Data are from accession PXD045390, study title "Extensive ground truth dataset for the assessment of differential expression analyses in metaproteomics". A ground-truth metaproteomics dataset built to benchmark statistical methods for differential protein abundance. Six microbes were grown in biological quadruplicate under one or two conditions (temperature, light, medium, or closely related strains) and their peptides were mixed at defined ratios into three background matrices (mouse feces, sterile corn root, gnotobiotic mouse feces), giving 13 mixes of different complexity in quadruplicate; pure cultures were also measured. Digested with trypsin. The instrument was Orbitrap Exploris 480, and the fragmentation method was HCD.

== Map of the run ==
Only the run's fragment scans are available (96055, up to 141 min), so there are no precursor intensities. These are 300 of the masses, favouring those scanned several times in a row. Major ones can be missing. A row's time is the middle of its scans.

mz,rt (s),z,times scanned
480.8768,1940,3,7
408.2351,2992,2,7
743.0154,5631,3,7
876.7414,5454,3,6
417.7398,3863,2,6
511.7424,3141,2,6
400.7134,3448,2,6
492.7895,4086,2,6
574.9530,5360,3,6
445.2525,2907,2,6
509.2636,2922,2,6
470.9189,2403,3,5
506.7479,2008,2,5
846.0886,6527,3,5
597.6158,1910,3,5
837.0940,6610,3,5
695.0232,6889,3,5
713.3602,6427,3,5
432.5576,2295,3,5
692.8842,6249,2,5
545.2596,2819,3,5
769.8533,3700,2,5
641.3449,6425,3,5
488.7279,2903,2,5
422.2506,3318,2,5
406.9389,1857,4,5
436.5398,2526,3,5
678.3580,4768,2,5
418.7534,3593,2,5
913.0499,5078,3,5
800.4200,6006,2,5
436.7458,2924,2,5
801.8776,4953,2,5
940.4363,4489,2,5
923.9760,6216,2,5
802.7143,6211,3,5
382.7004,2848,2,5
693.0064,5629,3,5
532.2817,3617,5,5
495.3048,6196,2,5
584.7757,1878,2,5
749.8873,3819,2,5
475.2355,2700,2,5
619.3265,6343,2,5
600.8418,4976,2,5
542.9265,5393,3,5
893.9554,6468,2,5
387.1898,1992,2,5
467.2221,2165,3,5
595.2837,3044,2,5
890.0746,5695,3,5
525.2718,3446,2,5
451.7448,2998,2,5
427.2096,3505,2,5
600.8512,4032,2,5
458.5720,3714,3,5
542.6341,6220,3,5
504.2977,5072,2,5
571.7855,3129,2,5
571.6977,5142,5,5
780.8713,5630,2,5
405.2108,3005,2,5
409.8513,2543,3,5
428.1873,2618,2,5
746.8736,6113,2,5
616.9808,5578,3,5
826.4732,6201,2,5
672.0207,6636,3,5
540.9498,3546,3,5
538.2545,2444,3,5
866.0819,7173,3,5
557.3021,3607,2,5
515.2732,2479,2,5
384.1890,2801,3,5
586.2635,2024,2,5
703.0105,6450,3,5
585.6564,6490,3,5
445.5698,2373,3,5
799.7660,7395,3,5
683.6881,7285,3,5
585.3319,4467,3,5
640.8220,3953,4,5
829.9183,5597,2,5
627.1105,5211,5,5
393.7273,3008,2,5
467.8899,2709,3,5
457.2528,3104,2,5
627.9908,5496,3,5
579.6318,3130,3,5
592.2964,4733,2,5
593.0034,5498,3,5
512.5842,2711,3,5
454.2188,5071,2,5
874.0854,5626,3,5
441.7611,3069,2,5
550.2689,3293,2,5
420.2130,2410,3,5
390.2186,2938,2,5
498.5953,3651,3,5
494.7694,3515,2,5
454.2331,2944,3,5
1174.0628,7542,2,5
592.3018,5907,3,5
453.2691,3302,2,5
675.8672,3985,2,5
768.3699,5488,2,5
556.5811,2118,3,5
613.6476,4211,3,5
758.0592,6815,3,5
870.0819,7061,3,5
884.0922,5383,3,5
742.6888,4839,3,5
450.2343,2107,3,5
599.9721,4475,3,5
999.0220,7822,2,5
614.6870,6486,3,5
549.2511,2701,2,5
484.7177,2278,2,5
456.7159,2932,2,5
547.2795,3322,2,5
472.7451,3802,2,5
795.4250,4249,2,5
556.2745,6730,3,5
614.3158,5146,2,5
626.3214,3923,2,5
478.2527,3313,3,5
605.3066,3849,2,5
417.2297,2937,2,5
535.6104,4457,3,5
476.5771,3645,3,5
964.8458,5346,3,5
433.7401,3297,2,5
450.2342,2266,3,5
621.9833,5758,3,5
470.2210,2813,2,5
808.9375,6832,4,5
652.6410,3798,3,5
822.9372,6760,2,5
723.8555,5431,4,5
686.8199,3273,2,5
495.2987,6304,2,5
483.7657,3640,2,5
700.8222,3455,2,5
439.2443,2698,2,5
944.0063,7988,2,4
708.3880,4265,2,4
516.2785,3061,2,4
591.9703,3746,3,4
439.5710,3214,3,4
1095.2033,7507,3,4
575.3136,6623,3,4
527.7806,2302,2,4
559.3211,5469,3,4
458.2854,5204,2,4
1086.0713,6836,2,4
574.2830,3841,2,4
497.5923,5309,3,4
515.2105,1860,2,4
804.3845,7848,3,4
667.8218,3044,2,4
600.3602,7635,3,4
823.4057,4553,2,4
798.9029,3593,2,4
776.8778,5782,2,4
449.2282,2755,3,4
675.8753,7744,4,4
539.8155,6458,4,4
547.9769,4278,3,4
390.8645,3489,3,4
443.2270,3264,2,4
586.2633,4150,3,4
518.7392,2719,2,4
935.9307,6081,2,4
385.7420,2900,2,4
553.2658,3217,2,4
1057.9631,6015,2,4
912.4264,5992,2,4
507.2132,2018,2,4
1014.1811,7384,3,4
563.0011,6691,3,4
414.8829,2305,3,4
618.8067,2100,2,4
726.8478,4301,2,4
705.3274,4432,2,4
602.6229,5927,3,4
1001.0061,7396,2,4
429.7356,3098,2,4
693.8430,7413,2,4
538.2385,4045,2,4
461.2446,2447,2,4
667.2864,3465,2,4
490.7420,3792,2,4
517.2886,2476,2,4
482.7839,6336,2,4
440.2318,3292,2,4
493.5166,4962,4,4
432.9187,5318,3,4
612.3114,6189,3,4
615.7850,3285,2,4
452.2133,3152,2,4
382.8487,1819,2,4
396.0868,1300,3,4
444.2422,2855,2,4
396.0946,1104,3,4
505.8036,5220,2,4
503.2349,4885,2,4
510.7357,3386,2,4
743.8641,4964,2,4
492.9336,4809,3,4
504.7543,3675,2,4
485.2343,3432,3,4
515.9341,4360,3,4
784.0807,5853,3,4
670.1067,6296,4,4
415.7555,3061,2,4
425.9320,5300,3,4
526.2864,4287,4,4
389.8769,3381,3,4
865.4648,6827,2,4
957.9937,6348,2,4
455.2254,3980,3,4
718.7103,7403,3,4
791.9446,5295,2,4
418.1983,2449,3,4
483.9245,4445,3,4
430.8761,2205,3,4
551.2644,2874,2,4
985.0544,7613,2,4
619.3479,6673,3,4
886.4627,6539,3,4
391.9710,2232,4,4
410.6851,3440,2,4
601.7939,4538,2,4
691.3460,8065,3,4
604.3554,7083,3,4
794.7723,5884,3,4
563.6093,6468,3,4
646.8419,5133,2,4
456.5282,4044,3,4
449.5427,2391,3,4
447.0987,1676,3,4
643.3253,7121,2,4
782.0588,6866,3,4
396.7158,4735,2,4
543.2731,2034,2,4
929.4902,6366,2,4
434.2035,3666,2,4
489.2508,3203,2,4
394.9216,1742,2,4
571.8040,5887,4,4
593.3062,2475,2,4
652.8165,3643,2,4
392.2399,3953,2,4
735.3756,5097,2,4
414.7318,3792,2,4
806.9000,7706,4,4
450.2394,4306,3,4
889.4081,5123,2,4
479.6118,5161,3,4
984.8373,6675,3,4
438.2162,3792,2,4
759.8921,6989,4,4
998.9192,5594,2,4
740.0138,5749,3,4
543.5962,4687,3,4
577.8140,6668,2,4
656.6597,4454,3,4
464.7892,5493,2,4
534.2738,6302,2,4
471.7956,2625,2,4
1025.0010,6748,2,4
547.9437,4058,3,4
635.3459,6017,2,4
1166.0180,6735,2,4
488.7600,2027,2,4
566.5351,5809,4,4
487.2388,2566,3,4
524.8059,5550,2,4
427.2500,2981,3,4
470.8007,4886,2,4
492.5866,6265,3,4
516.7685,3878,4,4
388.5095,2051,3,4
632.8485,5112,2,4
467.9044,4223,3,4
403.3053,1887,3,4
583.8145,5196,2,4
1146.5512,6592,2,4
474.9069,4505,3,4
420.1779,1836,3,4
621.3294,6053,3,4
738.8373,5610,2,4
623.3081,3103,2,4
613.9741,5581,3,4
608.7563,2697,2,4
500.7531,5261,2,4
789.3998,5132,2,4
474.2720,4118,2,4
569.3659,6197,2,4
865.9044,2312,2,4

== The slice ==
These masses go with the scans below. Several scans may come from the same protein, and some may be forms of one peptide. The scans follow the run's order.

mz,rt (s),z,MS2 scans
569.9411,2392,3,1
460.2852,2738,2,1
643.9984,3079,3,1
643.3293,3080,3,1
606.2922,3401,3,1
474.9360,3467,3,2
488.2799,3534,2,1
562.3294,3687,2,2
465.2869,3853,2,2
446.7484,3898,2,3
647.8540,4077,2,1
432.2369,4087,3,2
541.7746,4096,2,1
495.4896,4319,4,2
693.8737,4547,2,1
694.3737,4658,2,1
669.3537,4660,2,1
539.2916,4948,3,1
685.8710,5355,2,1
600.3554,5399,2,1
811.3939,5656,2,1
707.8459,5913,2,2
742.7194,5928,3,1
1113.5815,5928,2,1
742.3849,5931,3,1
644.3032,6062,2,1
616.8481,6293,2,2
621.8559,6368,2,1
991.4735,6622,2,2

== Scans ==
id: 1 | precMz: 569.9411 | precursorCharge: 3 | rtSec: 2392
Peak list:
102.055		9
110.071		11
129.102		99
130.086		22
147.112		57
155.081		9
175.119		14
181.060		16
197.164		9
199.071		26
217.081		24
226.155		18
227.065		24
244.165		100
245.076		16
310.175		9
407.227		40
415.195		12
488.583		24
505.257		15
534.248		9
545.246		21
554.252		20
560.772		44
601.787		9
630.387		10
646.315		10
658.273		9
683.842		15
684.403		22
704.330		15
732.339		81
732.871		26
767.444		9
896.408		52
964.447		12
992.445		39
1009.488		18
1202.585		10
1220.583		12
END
Possible peptides: {"EDPGNQHYHTATIPK": "90%"}
Protein: O-antigen related protein (pRL110056, Q1M6Y1, Rhizobium johnstonii)
Ions assigned: {"147.112": "y1", "244.165": "y2", "630.387": "y6", "767.444": "y7", "683.842": "y12 2+", "488.583": "y13 3+", "245.076": "b2", "129.102": "y1-H2O", "130.086": "y1-NH3", "226.155": "y2-H2O", "227.065": "b2-H2O", "102.055": "a1", "217.081": "a2", "110.071": "immonium H"}

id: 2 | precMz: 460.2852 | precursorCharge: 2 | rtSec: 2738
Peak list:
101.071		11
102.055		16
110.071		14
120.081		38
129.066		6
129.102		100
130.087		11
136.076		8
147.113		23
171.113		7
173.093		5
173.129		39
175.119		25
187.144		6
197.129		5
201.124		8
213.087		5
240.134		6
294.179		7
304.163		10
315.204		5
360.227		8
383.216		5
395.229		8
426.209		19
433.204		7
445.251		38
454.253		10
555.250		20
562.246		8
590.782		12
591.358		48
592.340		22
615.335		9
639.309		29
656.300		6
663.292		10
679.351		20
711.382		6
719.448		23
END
Possible peptides: {"SLKPVTFK": "90%"}
Protein: Rieske 2Fe2S dioxygenase (pRL120538, Q1M3S7, Rhizobium johnstonii)
Ions assigned: {"147.113": "y1", "294.179": "y2", "395.229": "y3", "719.448": "y6", "360.227": "y6 2+", "201.124": "b2", "129.102": "y1-H2O", "130.087": "y1-NH3", "173.129": "a2", "120.081": "immonium F"}
Likely co-fragmented peptide: RGPDEM(ox)SFGNVR (3+, m/z 460.88): y1 175.119, b4 426.209, y4 445.251, b5 555.250, y6 679.351

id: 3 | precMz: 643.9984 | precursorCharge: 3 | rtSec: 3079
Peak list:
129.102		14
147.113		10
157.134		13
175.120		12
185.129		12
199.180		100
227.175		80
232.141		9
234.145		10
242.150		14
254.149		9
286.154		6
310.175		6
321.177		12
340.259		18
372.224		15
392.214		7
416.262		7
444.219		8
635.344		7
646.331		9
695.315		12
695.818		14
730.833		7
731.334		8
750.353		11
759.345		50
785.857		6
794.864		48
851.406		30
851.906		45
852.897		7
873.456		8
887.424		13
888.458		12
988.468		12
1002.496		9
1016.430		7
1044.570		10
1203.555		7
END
Possible peptides: {"LIIAGAGESQTHDATAASSK at M+2": "99%"}
Protein: Rieske 2Fe2S dioxygenase (pRL120538, Q1M3S7, Rhizobium johnstonii)
Ions assigned: {"147.113": "y1", "234.145": "y2", "321.177": "y3", "392.214": "y4", "887.424": "y9", "988.468": "y10", "1203.555": "y12", "695.315": "y14 2+", "730.833": "y15 2+", "759.345": "y16 2+", "794.864": "y17 2+", "851.406": "y18 2+", "227.175": "b2", "340.259": "b3", "129.102": "y1-H2O", "785.857": "y17-H2O 2+", "199.180": "a2", "157.134": "internal IA-CO", "185.129": "internal IA", "242.150": "internal IAG", "695.818": "y14 2+ isotope", "731.334": "y15 2+ isotope", "851.906": "y18 2+ isotope"}

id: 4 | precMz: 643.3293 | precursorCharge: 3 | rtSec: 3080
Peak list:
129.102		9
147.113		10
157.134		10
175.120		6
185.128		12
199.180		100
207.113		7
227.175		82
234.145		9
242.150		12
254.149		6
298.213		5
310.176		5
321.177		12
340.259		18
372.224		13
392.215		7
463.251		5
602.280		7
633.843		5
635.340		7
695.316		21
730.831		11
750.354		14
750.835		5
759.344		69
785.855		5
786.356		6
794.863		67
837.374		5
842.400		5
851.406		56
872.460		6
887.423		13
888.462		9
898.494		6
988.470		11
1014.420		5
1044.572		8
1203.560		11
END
Possible peptides: {"LIIAGAGESQTHDATAASSK": "99%"}
Protein: Rieske 2Fe2S dioxygenase (pRL120538, Q1M3S7, Rhizobium johnstonii)
Ions assigned: {"147.113": "y1", "234.145": "y2", "321.177": "y3", "392.215": "y4", "463.251": "y5", "635.340": "y7", "887.423": "y9", "988.470": "y10", "1203.560": "y12", "602.280": "y12 2+", "695.316": "y14 2+", "730.831": "y15 2+", "759.344": "y16 2+", "794.863": "y17 2+", "851.406": "y18 2+", "227.175": "b2", "340.259": "b3", "129.102": "y1-H2O", "750.835": "y16-NH3 2+", "785.855": "y17-H2O 2+", "786.356": "y17-NH3 2+", "842.400": "y18-H2O 2+", "199.180": "a2", "157.134": "internal IA-CO", "185.128": "internal IA", "242.150": "internal IAG", "298.213": "internal IIA"}

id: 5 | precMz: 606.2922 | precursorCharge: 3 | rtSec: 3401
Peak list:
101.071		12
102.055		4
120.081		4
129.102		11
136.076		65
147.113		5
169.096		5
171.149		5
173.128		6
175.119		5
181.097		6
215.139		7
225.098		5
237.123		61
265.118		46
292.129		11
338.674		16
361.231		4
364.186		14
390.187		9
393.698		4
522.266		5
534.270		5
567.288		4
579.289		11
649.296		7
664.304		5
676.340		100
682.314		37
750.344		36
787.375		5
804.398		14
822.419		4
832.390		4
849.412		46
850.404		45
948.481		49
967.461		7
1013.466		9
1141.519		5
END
Possible peptides: {"SHAGTLDPAYQPGPYSR": "99%"}
Protein: Rieske 2Fe2S dioxygenase (pRL120538, Q1M3S7, Rhizobium johnstonii)
Ions assigned: {"175.119": "y1", "522.266": "y4", "579.289": "y5", "676.340": "y6", "338.674": "y6 2+", "804.398": "y7", "967.461": "y8", "225.098": "b2", "567.288": "b6", "682.314": "b7", "390.187": "b8 2+", "850.404": "b9", "1013.466": "b10", "1141.519": "b11", "787.375": "y7-NH3", "393.698": "y7-H2O 2+", "664.304": "b7-H2O", "832.390": "b9-H2O", "169.096": "internal PA", "215.139": "internal TL", "292.129": "internal YQ", "101.071": "immonium Q", "136.076": "immonium Y"}
Likely co-fragmented peptide: TYVVTDNC(cam)IK (2+, m/z 606.80): y1 147.113, b2 265.118, b3 364.186, y4 534.270, y5 649.296, y6 750.344, y7 849.412, y8 948.481

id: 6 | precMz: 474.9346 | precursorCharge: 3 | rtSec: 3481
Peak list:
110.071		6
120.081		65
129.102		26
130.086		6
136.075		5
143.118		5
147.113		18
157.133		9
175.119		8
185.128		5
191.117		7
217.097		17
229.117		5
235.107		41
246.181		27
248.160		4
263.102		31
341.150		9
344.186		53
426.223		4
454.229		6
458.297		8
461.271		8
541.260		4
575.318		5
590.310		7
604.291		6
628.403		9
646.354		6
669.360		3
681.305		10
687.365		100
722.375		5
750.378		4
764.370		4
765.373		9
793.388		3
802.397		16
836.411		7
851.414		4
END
Possible peptides: {"HRGDGTGLGLPLTK at M+1": "90%"}
Ions assigned: {"147.113": "y1", "248.160": "y2", "458.297": "y4", "628.403": "y6", "681.305": "b7", "851.414": "b9", "129.102": "y1-H2O", "130.086": "y1-NH3", "110.071": "immonium H"}
Likely co-fragmented peptide: FDPENLSK (2+, m/z 475.23): b2 263.102, y4 461.271, y5 590.310, y6 687.365, y7 802.397

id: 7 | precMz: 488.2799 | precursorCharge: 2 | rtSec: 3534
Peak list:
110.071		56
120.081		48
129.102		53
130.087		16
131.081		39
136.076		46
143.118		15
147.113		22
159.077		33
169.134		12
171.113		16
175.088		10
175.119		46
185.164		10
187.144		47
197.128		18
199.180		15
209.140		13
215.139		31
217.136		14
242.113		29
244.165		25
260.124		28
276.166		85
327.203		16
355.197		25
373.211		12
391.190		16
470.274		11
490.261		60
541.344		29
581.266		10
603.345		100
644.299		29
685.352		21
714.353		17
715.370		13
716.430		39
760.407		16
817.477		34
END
Possible peptides: {"SATLIVDTR": "99%"}
Protein: O-antigen related protein (pRL110056, Q1M6Y1, Rhizobium johnstonii)
Ions assigned: {"175.119": "y1", "276.166": "y2", "391.190": "y3", "490.261": "y4", "603.345": "y5", "716.430": "y6", "817.477": "y7", "159.077": "b2", "260.124": "b3", "373.211": "b4", "242.113": "b3-H2O", "355.197": "b4-H2O", "131.081": "a2", "187.144": "internal TL-CO", "197.128": "internal TL-H2O", "215.139": "internal TL"}

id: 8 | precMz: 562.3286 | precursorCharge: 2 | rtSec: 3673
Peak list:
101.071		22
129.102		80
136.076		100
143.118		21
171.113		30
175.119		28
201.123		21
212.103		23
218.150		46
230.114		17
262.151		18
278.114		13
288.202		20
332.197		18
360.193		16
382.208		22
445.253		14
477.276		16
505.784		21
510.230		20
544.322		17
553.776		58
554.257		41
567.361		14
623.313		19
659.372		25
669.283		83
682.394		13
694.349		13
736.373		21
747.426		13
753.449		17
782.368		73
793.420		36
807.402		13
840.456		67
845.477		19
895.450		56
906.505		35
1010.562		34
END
Possible peptides: {"LGLSADHVIKA": "99%"}
Protein: O-antigen related protein (pRL110056, Q1M6Y1, Rhizobium johnstonii)
Ions assigned: {"218.150": "y2", "567.361": "y5", "682.394": "y6", "840.456": "y8", "477.276": "y9 2+", "1010.562": "y10", "505.784": "y10 2+", "171.113": "b2", "694.349": "b7", "793.420": "b8", "906.505": "b9", "201.123": "y2-NH3", "143.118": "a2"}
Likely co-fragmented peptide: QTIIDYESR (2+, m/z 562.78): y1 175.119, b2 230.114, y2 262.151, y4 554.257, y5 669.283, y6 782.368, y7 895.450

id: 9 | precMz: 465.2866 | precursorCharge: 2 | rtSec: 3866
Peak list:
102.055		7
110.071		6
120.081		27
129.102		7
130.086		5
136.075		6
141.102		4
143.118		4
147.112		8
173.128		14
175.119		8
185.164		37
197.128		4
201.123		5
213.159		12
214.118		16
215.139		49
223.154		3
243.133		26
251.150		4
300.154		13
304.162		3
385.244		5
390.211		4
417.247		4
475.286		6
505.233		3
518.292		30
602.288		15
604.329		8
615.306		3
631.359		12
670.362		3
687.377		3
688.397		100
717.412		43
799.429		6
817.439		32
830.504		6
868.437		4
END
Possible peptides: {"VILEGTGLK": "99%"}
Protein: O-antigen related protein (pRL110056, Q1M6Y1, Rhizobium johnstonii)
Ions assigned: {"147.112": "y1", "475.286": "y5", "604.329": "y6", "717.412": "y7", "830.504": "y8", "213.159": "b2", "129.102": "y1-H2O", "130.086": "y1-NH3", "201.123": "y4-NH3 2+", "185.164": "a2", "300.154": "internal LEG", "102.055": "immonium E"}

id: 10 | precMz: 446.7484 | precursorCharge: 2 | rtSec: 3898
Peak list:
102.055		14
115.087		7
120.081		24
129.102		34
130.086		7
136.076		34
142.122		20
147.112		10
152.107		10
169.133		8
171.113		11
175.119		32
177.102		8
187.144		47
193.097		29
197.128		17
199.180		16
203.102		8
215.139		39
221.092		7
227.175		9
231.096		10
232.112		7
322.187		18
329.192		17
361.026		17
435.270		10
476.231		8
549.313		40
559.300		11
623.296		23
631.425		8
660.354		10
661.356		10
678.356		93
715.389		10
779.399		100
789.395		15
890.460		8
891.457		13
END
Possible peptides: {"LTENIFR": "98%"}
Protein: O-antigen related protein (pRL110056, Q1M6Y1, Rhizobium johnstonii)
Ions assigned: {"175.119": "y1", "322.187": "y2", "435.270": "y3", "549.313": "y4", "678.356": "y5", "779.399": "y6", "215.139": "b2", "197.128": "b2-H2O", "187.144": "a2", "203.102": "internal TE-CO", "231.096": "internal TE", "102.055": "immonium E", "120.081": "immonium F"}

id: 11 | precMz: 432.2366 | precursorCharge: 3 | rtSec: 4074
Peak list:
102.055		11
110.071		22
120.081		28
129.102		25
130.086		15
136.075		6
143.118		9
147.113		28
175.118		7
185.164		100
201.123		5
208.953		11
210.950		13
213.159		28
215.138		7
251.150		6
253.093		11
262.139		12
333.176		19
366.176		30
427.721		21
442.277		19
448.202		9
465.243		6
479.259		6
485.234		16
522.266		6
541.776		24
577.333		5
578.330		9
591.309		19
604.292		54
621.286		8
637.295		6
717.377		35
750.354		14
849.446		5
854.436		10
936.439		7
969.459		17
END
Possible peptides: {"IVIDHLGVDADK": "99%"}
Protein: Acyl carrier protein (acpP, Q1MJ06, Rhizobium johnstonii)
Ions assigned: {"147.113": "y1", "262.139": "y2", "333.176": "y3", "448.202": "y4", "604.292": "y6", "717.377": "y7", "854.436": "y8", "427.721": "y8 2+", "969.459": "y9", "485.234": "y9 2+", "541.776": "y10 2+", "591.309": "y11 2+", "213.159": "b2", "578.330": "b5", "129.102": "y1-H2O", "130.086": "y1-NH3", "185.164": "a2", "251.150": "internal HL", "253.093": "internal DH", "366.176": "internal IDH", "465.243": "internal VIDH", "479.259": "internal IDHL", "110.071": "immonium H"}

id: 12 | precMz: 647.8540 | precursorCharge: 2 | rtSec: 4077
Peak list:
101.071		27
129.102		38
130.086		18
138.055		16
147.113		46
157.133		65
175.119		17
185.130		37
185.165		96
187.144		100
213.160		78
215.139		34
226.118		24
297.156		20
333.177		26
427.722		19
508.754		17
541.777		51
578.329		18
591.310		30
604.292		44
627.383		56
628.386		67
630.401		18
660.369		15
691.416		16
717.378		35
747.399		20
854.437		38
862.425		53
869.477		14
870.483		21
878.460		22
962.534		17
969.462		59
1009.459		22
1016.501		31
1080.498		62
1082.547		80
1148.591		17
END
Same neutral mass as scan 11, at another charge and at about the same time. Recurring here: that scan's y3, y6, y7, y8, y8 2+, y9, y10 2+ and y11 2+.
Possible peptides: {"IVIDHLGVDADK": "99%"}
Protein: Acyl carrier protein (acpP, Q1MJ06, Rhizobium johnstonii)
Ions assigned: {"147.113": "y1", "333.177": "y3", "604.292": "y6", "717.378": "y7", "854.437": "y8", "427.722": "y8 2+", "969.462": "y9", "1082.547": "y10", "541.777": "y10 2+", "591.310": "y11 2+", "213.160": "b2", "578.329": "b5", "691.416": "b6", "962.534": "b9", "1148.591": "b11", "129.102": "y1-H2O", "130.086": "y1-NH3", "185.165": "a2"}

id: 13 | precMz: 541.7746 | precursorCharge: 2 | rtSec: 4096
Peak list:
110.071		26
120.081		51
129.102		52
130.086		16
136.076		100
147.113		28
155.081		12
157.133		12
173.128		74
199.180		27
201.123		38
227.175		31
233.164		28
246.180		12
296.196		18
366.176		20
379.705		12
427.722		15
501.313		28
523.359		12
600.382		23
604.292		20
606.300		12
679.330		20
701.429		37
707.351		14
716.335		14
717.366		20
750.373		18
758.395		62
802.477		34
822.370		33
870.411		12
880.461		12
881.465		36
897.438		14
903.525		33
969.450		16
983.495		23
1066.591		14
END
Relative to scan 11, this peptide measures about 212.15 Da lighter. Recurring here: that scan's y1, y6 and y8 2+. Shifted by that mass: scan 11's b5 to 366.176 (b3 here).
Possible peptides: {"IDHLGVDADK": "95%"}
Protein: Acyl carrier protein (acpP, Q1MJ06, Rhizobium johnstonii)
Ions assigned: {"147.113": "y1", "604.292": "y6", "427.722": "y8 2+", "366.176": "b3", "750.373": "b7", "129.102": "y1-H2O", "130.086": "y1-NH3", "201.123": "a2", "110.071": "immonium H"}

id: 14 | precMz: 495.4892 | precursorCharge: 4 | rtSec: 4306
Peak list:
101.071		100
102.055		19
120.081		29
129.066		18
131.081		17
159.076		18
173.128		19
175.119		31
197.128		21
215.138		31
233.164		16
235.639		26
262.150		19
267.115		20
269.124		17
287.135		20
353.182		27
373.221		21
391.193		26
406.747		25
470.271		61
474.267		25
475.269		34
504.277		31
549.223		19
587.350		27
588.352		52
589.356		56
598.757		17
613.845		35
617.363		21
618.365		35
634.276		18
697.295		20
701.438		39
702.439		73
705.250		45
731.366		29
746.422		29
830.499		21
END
Possible peptides: {"GGHADYHDPFVAEIPPTR": "90%"}
Protein: O-antigen related protein (pRL110056, Q1M6Y1, Rhizobium johnstonii)
Ions assigned: {"175.119": "y1", "373.221": "y3", "470.271": "y4", "235.639": "y4 2+", "549.223": "b10 2+", "598.757": "b11 2+", "634.276": "b12 2+", "102.055": "immonium E", "120.081": "immonium F"}

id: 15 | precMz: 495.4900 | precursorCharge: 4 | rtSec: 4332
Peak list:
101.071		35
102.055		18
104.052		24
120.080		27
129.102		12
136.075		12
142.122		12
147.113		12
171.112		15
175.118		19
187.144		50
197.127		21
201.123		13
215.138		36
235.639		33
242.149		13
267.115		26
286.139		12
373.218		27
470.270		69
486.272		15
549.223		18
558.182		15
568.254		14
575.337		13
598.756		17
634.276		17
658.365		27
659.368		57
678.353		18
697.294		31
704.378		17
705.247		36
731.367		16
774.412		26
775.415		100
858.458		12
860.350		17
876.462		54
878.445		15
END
The same precursor as scan 14 and at about the same time. The peaks in common include that scan's b10 2+, b11 2+, b12 2+, y1, y3, y4 and y4 2+.
Possible peptides: {"GGHADYHDPFVAEIPPTR": "90%"}
Protein: O-antigen related protein (pRL110056, Q1M6Y1, Rhizobium johnstonii)
Ions assigned: {"175.118": "y1", "373.218": "y3", "470.270": "y4", "235.639": "y4 2+", "549.223": "b10 2+", "598.756": "b11 2+", "634.276": "b12 2+", "102.055": "immonium E", "120.080": "immonium F", "136.075": "immonium Y"}

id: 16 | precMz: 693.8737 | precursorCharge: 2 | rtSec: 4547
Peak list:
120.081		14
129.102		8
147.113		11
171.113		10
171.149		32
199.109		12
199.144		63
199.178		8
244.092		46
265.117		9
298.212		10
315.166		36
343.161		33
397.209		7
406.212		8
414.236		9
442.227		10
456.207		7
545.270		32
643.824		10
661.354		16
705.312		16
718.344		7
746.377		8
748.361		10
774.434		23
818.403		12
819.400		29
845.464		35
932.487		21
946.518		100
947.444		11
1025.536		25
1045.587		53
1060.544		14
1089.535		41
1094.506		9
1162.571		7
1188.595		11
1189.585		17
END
Possible peptides: {"VVAGDGPEALSLMK": "25%", "VVAGDGPEALALM(ox)K": "25%"}
The evidence is split between these peptides.
Ions assigned for the leading candidate: {"147.113": "y1", "1060.544": "y10", "1188.595": "y12", "199.144": "b2", "442.227": "b5", "129.102": "y1-H2O", "171.149": "a2", "414.236": "a5"}

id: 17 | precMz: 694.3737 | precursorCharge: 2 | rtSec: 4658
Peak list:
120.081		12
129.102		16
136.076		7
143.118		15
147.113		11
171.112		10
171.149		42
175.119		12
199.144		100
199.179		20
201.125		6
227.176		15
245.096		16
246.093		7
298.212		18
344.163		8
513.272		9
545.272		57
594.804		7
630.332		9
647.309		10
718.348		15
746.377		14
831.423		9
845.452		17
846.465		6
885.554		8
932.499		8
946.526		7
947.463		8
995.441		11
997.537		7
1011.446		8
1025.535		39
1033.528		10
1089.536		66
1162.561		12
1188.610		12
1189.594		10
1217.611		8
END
Possible peptides: not identified

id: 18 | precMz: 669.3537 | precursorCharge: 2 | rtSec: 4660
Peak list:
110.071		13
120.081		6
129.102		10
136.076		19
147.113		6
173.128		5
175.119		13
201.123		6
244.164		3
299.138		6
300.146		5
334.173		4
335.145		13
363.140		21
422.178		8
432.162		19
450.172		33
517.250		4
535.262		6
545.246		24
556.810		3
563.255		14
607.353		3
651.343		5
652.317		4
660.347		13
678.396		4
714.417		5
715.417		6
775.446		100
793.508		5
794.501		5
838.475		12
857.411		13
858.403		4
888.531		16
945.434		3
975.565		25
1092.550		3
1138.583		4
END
Possible peptides: {"AN(-nh3)GHSLPAGLYVR": "70%"}
Protein: Rieske 2Fe2S dioxygenase (pRL120538, Q1M3S7, Rhizobium johnstonii), if the peptide is right
Ions assigned: {"175.119": "y1", "607.353": "y5", "678.396": "y6", "775.446": "y7", "888.531": "y8", "975.565": "y9", "556.810": "y10 2+", "363.140": "b4", "450.172": "b5", "563.255": "b6", "432.162": "b5-H2O", "545.246": "b6-H2O", "335.145": "a4", "422.178": "a5", "535.262": "a6", "660.347": "prec-H2O 2+", "173.128": "internal SL-CO", "201.123": "internal SL", "334.173": "internal GLY", "110.071": "immonium H", "136.076": "immonium Y"}

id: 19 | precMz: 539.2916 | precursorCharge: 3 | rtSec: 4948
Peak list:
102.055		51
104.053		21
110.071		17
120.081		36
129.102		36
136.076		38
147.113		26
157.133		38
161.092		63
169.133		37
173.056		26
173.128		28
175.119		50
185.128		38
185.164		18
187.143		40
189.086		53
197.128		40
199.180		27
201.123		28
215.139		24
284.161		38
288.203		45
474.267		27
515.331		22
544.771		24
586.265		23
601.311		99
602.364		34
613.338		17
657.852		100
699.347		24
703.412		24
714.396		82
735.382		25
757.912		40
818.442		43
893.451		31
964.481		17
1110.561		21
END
Possible peptides: {"TSLILLRDDDGEIR": "99%"}
Protein: Rieske 2Fe2S dioxygenase (pRL120538, Q1M3S7, Rhizobium johnstonii)
Ions assigned: {"175.119": "y1", "288.203": "y2", "474.267": "y4", "544.771": "y9 2+", "601.311": "y10 2+", "657.852": "y11 2+", "714.396": "y12 2+", "757.912": "y13 2+", "189.086": "b2", "284.161": "b3-H2O", "161.092": "a2", "173.056": "internal DG", "173.128": "internal SL-CO", "201.123": "internal SL", "102.055": "immonium E"}
Likely co-fragmented peptide: LHYGDLTDTSNLIR (3+, m/z 539.95): y4 515.331, b5 586.265, y5 602.364, b6 699.347, y6 703.412

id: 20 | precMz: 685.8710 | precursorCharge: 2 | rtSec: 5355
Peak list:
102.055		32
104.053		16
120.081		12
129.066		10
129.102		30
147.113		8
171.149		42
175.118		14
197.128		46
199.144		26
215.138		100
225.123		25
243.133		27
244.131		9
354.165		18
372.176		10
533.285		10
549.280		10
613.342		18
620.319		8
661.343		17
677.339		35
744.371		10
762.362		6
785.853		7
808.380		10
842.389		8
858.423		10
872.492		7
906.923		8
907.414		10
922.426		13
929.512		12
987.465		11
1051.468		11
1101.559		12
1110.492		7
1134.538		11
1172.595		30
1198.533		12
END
Possible peptides: {"VVAGDGPEALALMK": "90%"}
Protein: O-antigen related protein (pRL110056, Q1M6Y1, Rhizobium johnstonii)
Ions assigned: {"147.113": "y1", "872.492": "y8", "929.512": "y9", "1101.559": "y11", "1172.595": "y12", "199.144": "b2", "129.102": "y1-H2O", "171.149": "a2", "102.055": "immonium E", "104.053": "immonium M"}
Likely co-fragmented peptide: EIELEDKFENMGAQM(ox)VR (3+, m/z 685.66): y1 175.118, b2 243.133, b3 372.176, y4 549.280, y5 620.319, y6 677.339, y7 808.380, y8 922.426, y9 1051.468, y10 1198.533

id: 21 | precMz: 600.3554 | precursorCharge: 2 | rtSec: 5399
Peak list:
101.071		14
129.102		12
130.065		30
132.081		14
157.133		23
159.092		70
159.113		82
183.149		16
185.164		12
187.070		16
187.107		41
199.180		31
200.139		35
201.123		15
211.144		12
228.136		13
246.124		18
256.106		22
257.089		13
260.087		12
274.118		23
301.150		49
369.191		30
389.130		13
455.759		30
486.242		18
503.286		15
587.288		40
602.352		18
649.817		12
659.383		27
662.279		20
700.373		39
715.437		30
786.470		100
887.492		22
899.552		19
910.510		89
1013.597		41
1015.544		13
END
Possible peptides: {"SVNIALVNELK": "99%"}
Protein: O-antigen related protein (pRL110056, Q1M6Y1, Rhizobium johnstonii)
Ions assigned: {"503.286": "y4", "602.352": "y5", "715.437": "y6", "786.470": "y7", "899.552": "y8", "1013.597": "y9", "187.107": "b2", "301.150": "b3", "129.102": "y1-H2O", "159.113": "a2"}
Likely co-fragmented peptide: WSLISDGEPIITHSSR (3+, m/z 599.97): b2 274.118, y4 486.242, y5 587.288, y6 700.373, y8 910.510

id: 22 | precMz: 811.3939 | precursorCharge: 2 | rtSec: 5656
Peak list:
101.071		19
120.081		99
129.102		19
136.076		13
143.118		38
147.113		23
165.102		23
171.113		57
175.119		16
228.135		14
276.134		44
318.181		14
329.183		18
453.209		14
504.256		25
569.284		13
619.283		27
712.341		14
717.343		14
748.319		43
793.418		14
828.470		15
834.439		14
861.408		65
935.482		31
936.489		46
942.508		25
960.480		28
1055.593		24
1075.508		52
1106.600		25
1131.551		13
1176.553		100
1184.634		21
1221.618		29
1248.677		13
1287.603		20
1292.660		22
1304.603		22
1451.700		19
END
Possible peptides: {"VAFQTDVIEDGNWK": "99%"}
Protein: Rieske 2Fe2S dioxygenase (pRL120538, Q1M3S7, Rhizobium johnstonii)
Ions assigned: {"147.113": "y1", "504.256": "y4", "619.283": "y5", "748.319": "y6", "861.408": "y7", "960.480": "y8", "1075.508": "y9", "1176.553": "y10", "1304.603": "y11", "171.113": "b2", "318.181": "b3", "129.102": "y1-H2O", "717.343": "y12-H2O 2+", "143.118": "a2", "276.134": "internal FQ", "101.071": "immonium Q", "120.081": "immonium F"}
Likely co-fragmented peptide: VAGTADGITSLQMDIK (2+, m/z 810.42): b3 228.135, b4 329.183, y7 834.439, y8 935.482

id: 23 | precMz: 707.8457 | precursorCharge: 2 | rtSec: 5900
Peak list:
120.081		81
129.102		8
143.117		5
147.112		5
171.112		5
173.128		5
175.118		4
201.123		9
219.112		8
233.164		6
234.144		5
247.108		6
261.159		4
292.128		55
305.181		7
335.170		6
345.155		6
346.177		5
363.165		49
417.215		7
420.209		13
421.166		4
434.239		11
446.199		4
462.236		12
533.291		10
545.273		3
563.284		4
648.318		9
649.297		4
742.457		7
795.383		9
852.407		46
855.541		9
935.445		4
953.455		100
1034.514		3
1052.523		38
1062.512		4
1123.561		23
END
Possible peptides: {"SGFAVTGFDIDASK": "99%"}
Protein: O-antigen related protein (pRL110056, Q1M6Y1, Rhizobium johnstonii)
Ions assigned: {"147.112": "y1", "234.144": "y2", "305.181": "y3", "420.209": "y4", "533.291": "y5", "648.318": "y6", "795.383": "y7", "852.407": "y8", "953.455": "y9", "1052.523": "y10", "1123.561": "y11", "292.128": "b3", "363.165": "b4", "462.236": "b5", "563.284": "b6", "129.102": "y1-H2O", "935.445": "y9-H2O", "1034.514": "y10-H2O", "345.155": "b4-H2O", "545.273": "b6-H2O", "335.170": "a4", "434.239": "a5", "143.117": "internal AV-CO", "171.112": "internal AV", "173.128": "internal VT-CO", "201.123": "internal VT", "219.112": "internal FA", "120.081": "immonium F"}

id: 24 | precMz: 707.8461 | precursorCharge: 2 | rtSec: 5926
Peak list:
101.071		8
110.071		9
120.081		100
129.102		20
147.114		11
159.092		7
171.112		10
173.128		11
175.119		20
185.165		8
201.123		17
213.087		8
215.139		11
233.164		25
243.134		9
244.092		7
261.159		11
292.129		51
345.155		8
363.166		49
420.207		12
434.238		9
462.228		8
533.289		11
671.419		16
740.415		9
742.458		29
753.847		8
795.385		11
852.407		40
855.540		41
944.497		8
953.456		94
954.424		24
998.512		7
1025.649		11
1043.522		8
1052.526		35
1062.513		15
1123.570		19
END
Same precursor as scan 23 and at about the same time. Shared peaks include that scan's y1, y4, y5, y7, y8, y9, y10 and y11.
Possible peptides: {"SGFAVTGFDIDASK": "99%"}
Protein: O-antigen related protein (pRL110056, Q1M6Y1, Rhizobium johnstonii)
Ions assigned: {"147.114": "y1", "420.207": "y4", "533.289": "y5", "795.385": "y7", "852.407": "y8", "953.456": "y9", "1052.526": "y10", "1123.570": "y11", "292.129": "b3", "363.166": "b4", "462.228": "b5", "129.102": "y1-H2O", "345.155": "b4-H2O", "434.238": "a5", "171.112": "internal AV", "173.128": "internal VT-CO", "201.123": "internal VT", "120.081": "immonium F"}

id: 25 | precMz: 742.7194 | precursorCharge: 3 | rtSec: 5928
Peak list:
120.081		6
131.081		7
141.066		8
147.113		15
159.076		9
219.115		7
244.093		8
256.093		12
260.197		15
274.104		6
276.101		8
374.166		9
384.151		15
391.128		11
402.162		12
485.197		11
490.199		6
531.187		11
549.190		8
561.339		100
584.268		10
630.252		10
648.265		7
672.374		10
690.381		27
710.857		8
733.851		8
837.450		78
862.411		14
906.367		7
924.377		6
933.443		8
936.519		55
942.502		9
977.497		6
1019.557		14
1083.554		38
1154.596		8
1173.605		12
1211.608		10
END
Possible peptides: {"AFYGAAVSSVVPVSSNATAEAVK at M+1": "45%", "FADNKLDFDTVIGGANSLSLK at M+1": "10%"}
The evidence is split between these peptides.
Protein: O-antigen related protein (pRL110056, Q1M6Y1, Rhizobium johnstonii), if the peptide is right
Ions assigned for the leading candidate: {"147.113": "y1", "977.497": "y10", "1173.605": "y12", "219.115": "b2", "120.081": "immonium F"}

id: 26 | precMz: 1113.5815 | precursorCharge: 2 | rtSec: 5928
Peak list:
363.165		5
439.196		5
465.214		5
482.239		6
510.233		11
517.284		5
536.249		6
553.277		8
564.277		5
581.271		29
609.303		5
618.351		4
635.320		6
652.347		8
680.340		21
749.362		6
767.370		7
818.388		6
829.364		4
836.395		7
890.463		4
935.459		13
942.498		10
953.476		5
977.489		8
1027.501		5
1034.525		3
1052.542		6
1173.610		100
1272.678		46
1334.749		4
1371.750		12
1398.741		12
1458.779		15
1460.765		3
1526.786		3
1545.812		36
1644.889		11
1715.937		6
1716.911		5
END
Possible peptides: {"AFYGAAVSSVVPVSSNATAEAVK at M+1": "99%"}
Protein: O-antigen related protein (pRL110056, Q1M6Y1, Rhizobium johnstonii)
Ions assigned: {"618.351": "y6", "890.463": "y9", "977.489": "y10", "1173.610": "y12", "1272.678": "y13", "1371.750": "y14", "1458.779": "y15", "1545.812": "y16", "1644.889": "y17", "1715.937": "y18", "439.196": "b4", "510.233": "b5", "581.271": "b6", "680.340": "b7", "767.370": "b8", "953.476": "b10", "1052.542": "b11", "749.362": "b8-H2O", "836.395": "b9-H2O", "935.459": "b10-H2O", "1034.525": "b11-H2O", "482.239": "a5", "553.277": "a6", "652.347": "a7", "363.165": "internal YGAA"}

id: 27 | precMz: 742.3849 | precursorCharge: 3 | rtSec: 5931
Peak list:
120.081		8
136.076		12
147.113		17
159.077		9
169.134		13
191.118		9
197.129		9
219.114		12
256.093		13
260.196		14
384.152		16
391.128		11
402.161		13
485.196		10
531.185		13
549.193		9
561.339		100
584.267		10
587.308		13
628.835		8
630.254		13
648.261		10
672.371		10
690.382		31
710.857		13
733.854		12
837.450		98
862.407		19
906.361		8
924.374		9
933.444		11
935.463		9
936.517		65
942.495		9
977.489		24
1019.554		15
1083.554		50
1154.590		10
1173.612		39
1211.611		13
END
Possible peptides: {"AFYGAAVSSVVPVSSNATAEAVK": "60%"}
Protein: O-antigen related protein (pRL110056, Q1M6Y1, Rhizobium johnstonii), if the peptide is right
Ions assigned: {"147.113": "y1", "977.489": "y10", "1173.612": "y12", "587.308": "y12 2+", "219.114": "b2", "935.463": "b10-H2O", "191.118": "a2", "120.081": "immonium F", "136.076": "immonium Y"}
Likely co-fragmented peptide: GTDGAM(ox)VFEPGFLK (2+, m/z 742.86): b2 159.077, y2 260.196, b5 402.161, b6 549.193, y5 561.339, y6 690.382, y7 837.450, b9 924.374, y8 936.517, y9 1083.554, y10 1154.590, y11 1211.611

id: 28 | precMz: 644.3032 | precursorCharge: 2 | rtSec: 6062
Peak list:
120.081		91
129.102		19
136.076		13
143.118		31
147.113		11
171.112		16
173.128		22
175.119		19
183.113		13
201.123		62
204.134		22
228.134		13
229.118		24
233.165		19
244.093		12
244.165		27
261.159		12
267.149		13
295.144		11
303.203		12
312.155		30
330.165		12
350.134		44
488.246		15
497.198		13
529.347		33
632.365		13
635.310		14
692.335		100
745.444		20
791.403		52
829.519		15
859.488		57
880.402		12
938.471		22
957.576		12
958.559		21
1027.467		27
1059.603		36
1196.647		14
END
Possible peptides: {"SDFFVGFSPER": "99%"}
Protein: O-antigen related protein (pRL110056, Q1M6Y1, Rhizobium johnstonii)
Ions assigned: {"175.119": "y1", "488.246": "y4", "635.310": "y5", "692.335": "y6", "791.403": "y7", "938.471": "y8", "350.134": "b3", "497.198": "b4", "120.081": "immonium F"}
Likely co-fragmented peptide: EVTVNLESLVGK (2+, m/z 644.36): y1 147.113, y2 204.134, b2 229.118, y3 303.203, b3 330.165, y6 632.365, y7 745.444, y8 859.488, y9 958.559, y10 1059.603

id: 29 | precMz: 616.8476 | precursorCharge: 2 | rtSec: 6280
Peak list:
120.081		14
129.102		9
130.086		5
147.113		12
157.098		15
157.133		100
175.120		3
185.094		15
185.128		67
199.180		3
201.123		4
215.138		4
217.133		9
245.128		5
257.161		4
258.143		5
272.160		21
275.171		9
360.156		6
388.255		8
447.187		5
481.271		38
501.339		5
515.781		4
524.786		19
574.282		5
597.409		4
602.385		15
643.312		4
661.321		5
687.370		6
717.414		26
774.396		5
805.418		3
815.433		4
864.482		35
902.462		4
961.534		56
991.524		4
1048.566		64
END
Possible peptides: {"AISPFDTLLQK": "50%", "ALSPFDTLLQK": "50%"}
The sequence fits with Ile and with Leu.
Protein: O-antigen related protein (pRL110056, Q1M6Y1, Rhizobium johnstonii)
Ions assigned for the leading candidate: {"147.113": "y1", "275.171": "y2", "388.255": "y3", "501.339": "y4", "602.385": "y5", "717.414": "y6", "864.482": "y7", "961.534": "y8", "481.271": "y8 2+", "1048.566": "y9", "524.786": "y9 2+", "185.128": "b2", "272.160": "b3", "129.102": "y1-H2O", "130.086": "y1-NH3", "257.161": "y2-H2O", "258.143": "y2-NH3", "515.781": "y9-H2O 2+", "157.133": "a2", "201.123": "internal IS", "215.138": "internal TL", "217.133": "internal PF-CO", "245.128": "internal PF", "360.156": "internal PFD", "447.187": "internal SPFD", "574.282": "internal PFDTL", "687.370": "internal PFDTLL", "120.081": "immonium F"}

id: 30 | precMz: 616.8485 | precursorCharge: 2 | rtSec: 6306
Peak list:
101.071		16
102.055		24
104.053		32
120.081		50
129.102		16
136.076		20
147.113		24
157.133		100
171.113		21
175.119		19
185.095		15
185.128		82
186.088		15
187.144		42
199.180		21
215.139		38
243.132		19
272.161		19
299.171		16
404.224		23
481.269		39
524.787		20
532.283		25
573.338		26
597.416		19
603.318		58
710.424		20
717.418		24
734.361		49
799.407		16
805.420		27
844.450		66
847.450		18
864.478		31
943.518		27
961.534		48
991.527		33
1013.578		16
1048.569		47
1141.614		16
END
Possible peptides: {"AISPFDTLLQK": "50%", "ALSPFDTLLQK": "50%"}
The sequence fits with Ile and with Leu.
Protein: O-antigen related protein (pRL110056, Q1M6Y1, Rhizobium johnstonii)
Ions assigned for the leading candidate: {"147.113": "y1", "717.418": "y6", "864.478": "y7", "961.534": "y8", "481.269": "y8 2+", "1048.569": "y9", "524.787": "y9 2+", "185.128": "b2", "272.161": "b3", "129.102": "y1-H2O", "847.450": "y7-NH3", "943.518": "y8-H2O", "157.133": "a2", "101.071": "immonium Q", "120.081": "immonium F"}
Likely co-fragmented peptide: TIEESLAAGELMAQATGR (3+, m/z 616.64): y1 175.119, b2 215.139, y4 404.224, y5 532.283, y6 603.318, y7 734.361

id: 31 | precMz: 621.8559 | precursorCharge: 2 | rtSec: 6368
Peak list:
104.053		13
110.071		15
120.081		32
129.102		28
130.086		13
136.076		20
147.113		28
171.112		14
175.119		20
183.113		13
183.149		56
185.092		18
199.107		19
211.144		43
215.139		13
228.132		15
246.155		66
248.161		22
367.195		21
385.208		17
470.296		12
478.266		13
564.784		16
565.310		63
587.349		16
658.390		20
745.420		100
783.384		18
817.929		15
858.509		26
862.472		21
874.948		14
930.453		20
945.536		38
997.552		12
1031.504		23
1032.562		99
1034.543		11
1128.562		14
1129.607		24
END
Possible peptides: {"LPSSISALLDAR": "99%"}
Protein: Rieske 2Fe2S dioxygenase (pRL120538, Q1M3S7, Rhizobium johnstonii)
Ions assigned: {"175.119": "y1", "246.155": "y2", "587.349": "y5", "658.390": "y6", "745.420": "y7", "858.509": "y8", "945.536": "y9", "1032.562": "y10", "1129.607": "y11", "565.310": "y11 2+", "211.144": "b2", "385.208": "b4", "997.552": "b10", "367.195": "b4-H2O", "183.149": "a2", "185.092": "internal PS"}

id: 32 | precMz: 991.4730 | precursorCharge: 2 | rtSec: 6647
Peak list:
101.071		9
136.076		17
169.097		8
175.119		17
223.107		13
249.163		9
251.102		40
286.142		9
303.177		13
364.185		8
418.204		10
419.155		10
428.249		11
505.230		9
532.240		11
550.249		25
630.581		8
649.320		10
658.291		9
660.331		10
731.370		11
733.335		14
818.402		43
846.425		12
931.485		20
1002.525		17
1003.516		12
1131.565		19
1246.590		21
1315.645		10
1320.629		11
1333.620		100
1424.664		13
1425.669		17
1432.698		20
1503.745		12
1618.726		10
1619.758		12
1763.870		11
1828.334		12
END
Possible peptides: {"SYIDAVSDEALSAEIDAGR": "99%"}
Protein: O-antigen related protein (pRL110056, Q1M6Y1, Rhizobium johnstonii)
Ions assigned: {"175.119": "y1", "303.177": "y3", "418.204": "y4", "660.331": "y6", "731.370": "y7", "818.402": "y8", "931.485": "y9", "1002.525": "y10", "1131.565": "y11", "1246.590": "y12", "1333.620": "y13", "1432.698": "y14", "1503.745": "y15", "251.102": "b2", "364.185": "b3", "550.249": "b5", "649.320": "b6", "532.240": "b5-H2O", "223.107": "a2", "286.142": "internal DAV", "136.076": "immonium Y"}

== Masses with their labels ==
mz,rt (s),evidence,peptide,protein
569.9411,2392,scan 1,EDPGNQHYHTATIPK,O-antigen related protein (Q1M6Y1)
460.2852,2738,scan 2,SLKPVTFK,Rieske 2Fe2S dioxygenase (Q1M3S7)
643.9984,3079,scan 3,LIIAGAGESQTHDATAASSK at M+2,Rieske 2Fe2S dioxygenase (Q1M3S7)
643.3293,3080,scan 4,LIIAGAGESQTHDATAASSK,Rieske 2Fe2S dioxygenase (Q1M3S7)
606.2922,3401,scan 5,SHAGTLDPAYQPGPYSR,Rieske 2Fe2S dioxygenase (Q1M3S7)
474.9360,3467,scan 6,HRGDGTGLGLPLTK at M+1,-
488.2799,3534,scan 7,SATLIVDTR,O-antigen related protein (Q1M6Y1)
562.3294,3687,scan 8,LGLSADHVIKA,O-antigen related protein (Q1M6Y1)
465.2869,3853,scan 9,VILEGTGLK,O-antigen related protein (Q1M6Y1)
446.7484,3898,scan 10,LTENIFR,O-antigen related protein (Q1M6Y1)
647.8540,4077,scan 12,IVIDHLGVDADK,acpP
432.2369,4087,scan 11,IVIDHLGVDADK,acpP
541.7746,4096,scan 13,IDHLGVDADK,acpP
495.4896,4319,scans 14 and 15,GGHADYHDPFVAEIPPTR,O-antigen related protein (Q1M6Y1)
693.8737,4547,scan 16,VVAGDGPEALSLMK (only a guess),-
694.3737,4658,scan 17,unknown,-
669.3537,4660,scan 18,AN(-nh3)GHSLPAGLYVR (uncertain),"Rieske 2Fe2S dioxygenase (Q1M3S7), if the peptide is right"
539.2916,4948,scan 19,TSLILLRDDDGEIR,Rieske 2Fe2S dioxygenase (Q1M3S7)
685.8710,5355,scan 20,VVAGDGPEALALMK,O-antigen related protein (Q1M6Y1)
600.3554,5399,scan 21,SVNIALVNELK,O-antigen related protein (Q1M6Y1)
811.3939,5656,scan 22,VAFQTDVIEDGNWK,Rieske 2Fe2S dioxygenase (Q1M3S7)
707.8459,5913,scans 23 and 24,SGFAVTGFDIDASK,O-antigen related protein (Q1M6Y1)
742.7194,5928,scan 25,AFYGAAVSSVVPVSSNATAEAVK at M+1 (only a guess),"O-antigen related protein (Q1M6Y1), if the peptide is right"
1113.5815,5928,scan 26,AFYGAAVSSVVPVSSNATAEAVK at M+1,O-antigen related protein (Q1M6Y1)
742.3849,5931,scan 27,AFYGAAVSSVVPVSSNATAEAVK (uncertain),"O-antigen related protein (Q1M6Y1), if the peptide is right"
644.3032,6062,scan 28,SDFFVGFSPER,O-antigen related protein (Q1M6Y1)
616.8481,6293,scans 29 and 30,AISPFDTLLQK (I or L uncertain),O-antigen related protein (Q1M6Y1)
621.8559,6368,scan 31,LPSSISALLDAR,Rieske 2Fe2S dioxygenase (Q1M3S7)
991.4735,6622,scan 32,SYIDAVSDEALSAEIDAGR,O-antigen related protein (Q1M6Y1)

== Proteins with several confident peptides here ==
- Scans 1, 7, 8, 9, 10, 14, 15, 20, 21, 23, 24, 26, 28, 29, 30 and 32: 13 peptides of O-antigen related protein (pRL110056, Q1M6Y1, Rhizobium johnstonii). These scans cover residues 2-12, 39-52, 61-79, 148-156, 159-239, 363-380, 421-429 and 435-445 of its 445 residues. Scans 25 and 27 may belong here too.
- Scans 2, 3, 4, 5, 19, 22 and 31: 6 peptides of Rieske 2Fe2S dioxygenase (pRL120538, Q1M3S7, Rhizobium johnstonii). These scans cover residues 5-16, 68-81, 136-143, 182-195, 277-296 and 379-395 of its 417 residues. Scan 18 may belong here too.
- Scans 11, 12 and 13: 2 peptides of Acyl carrier protein (acpP, Q1MJ06, Rhizobium johnstonii). These scans cover residues 11-22 of its 78 residues.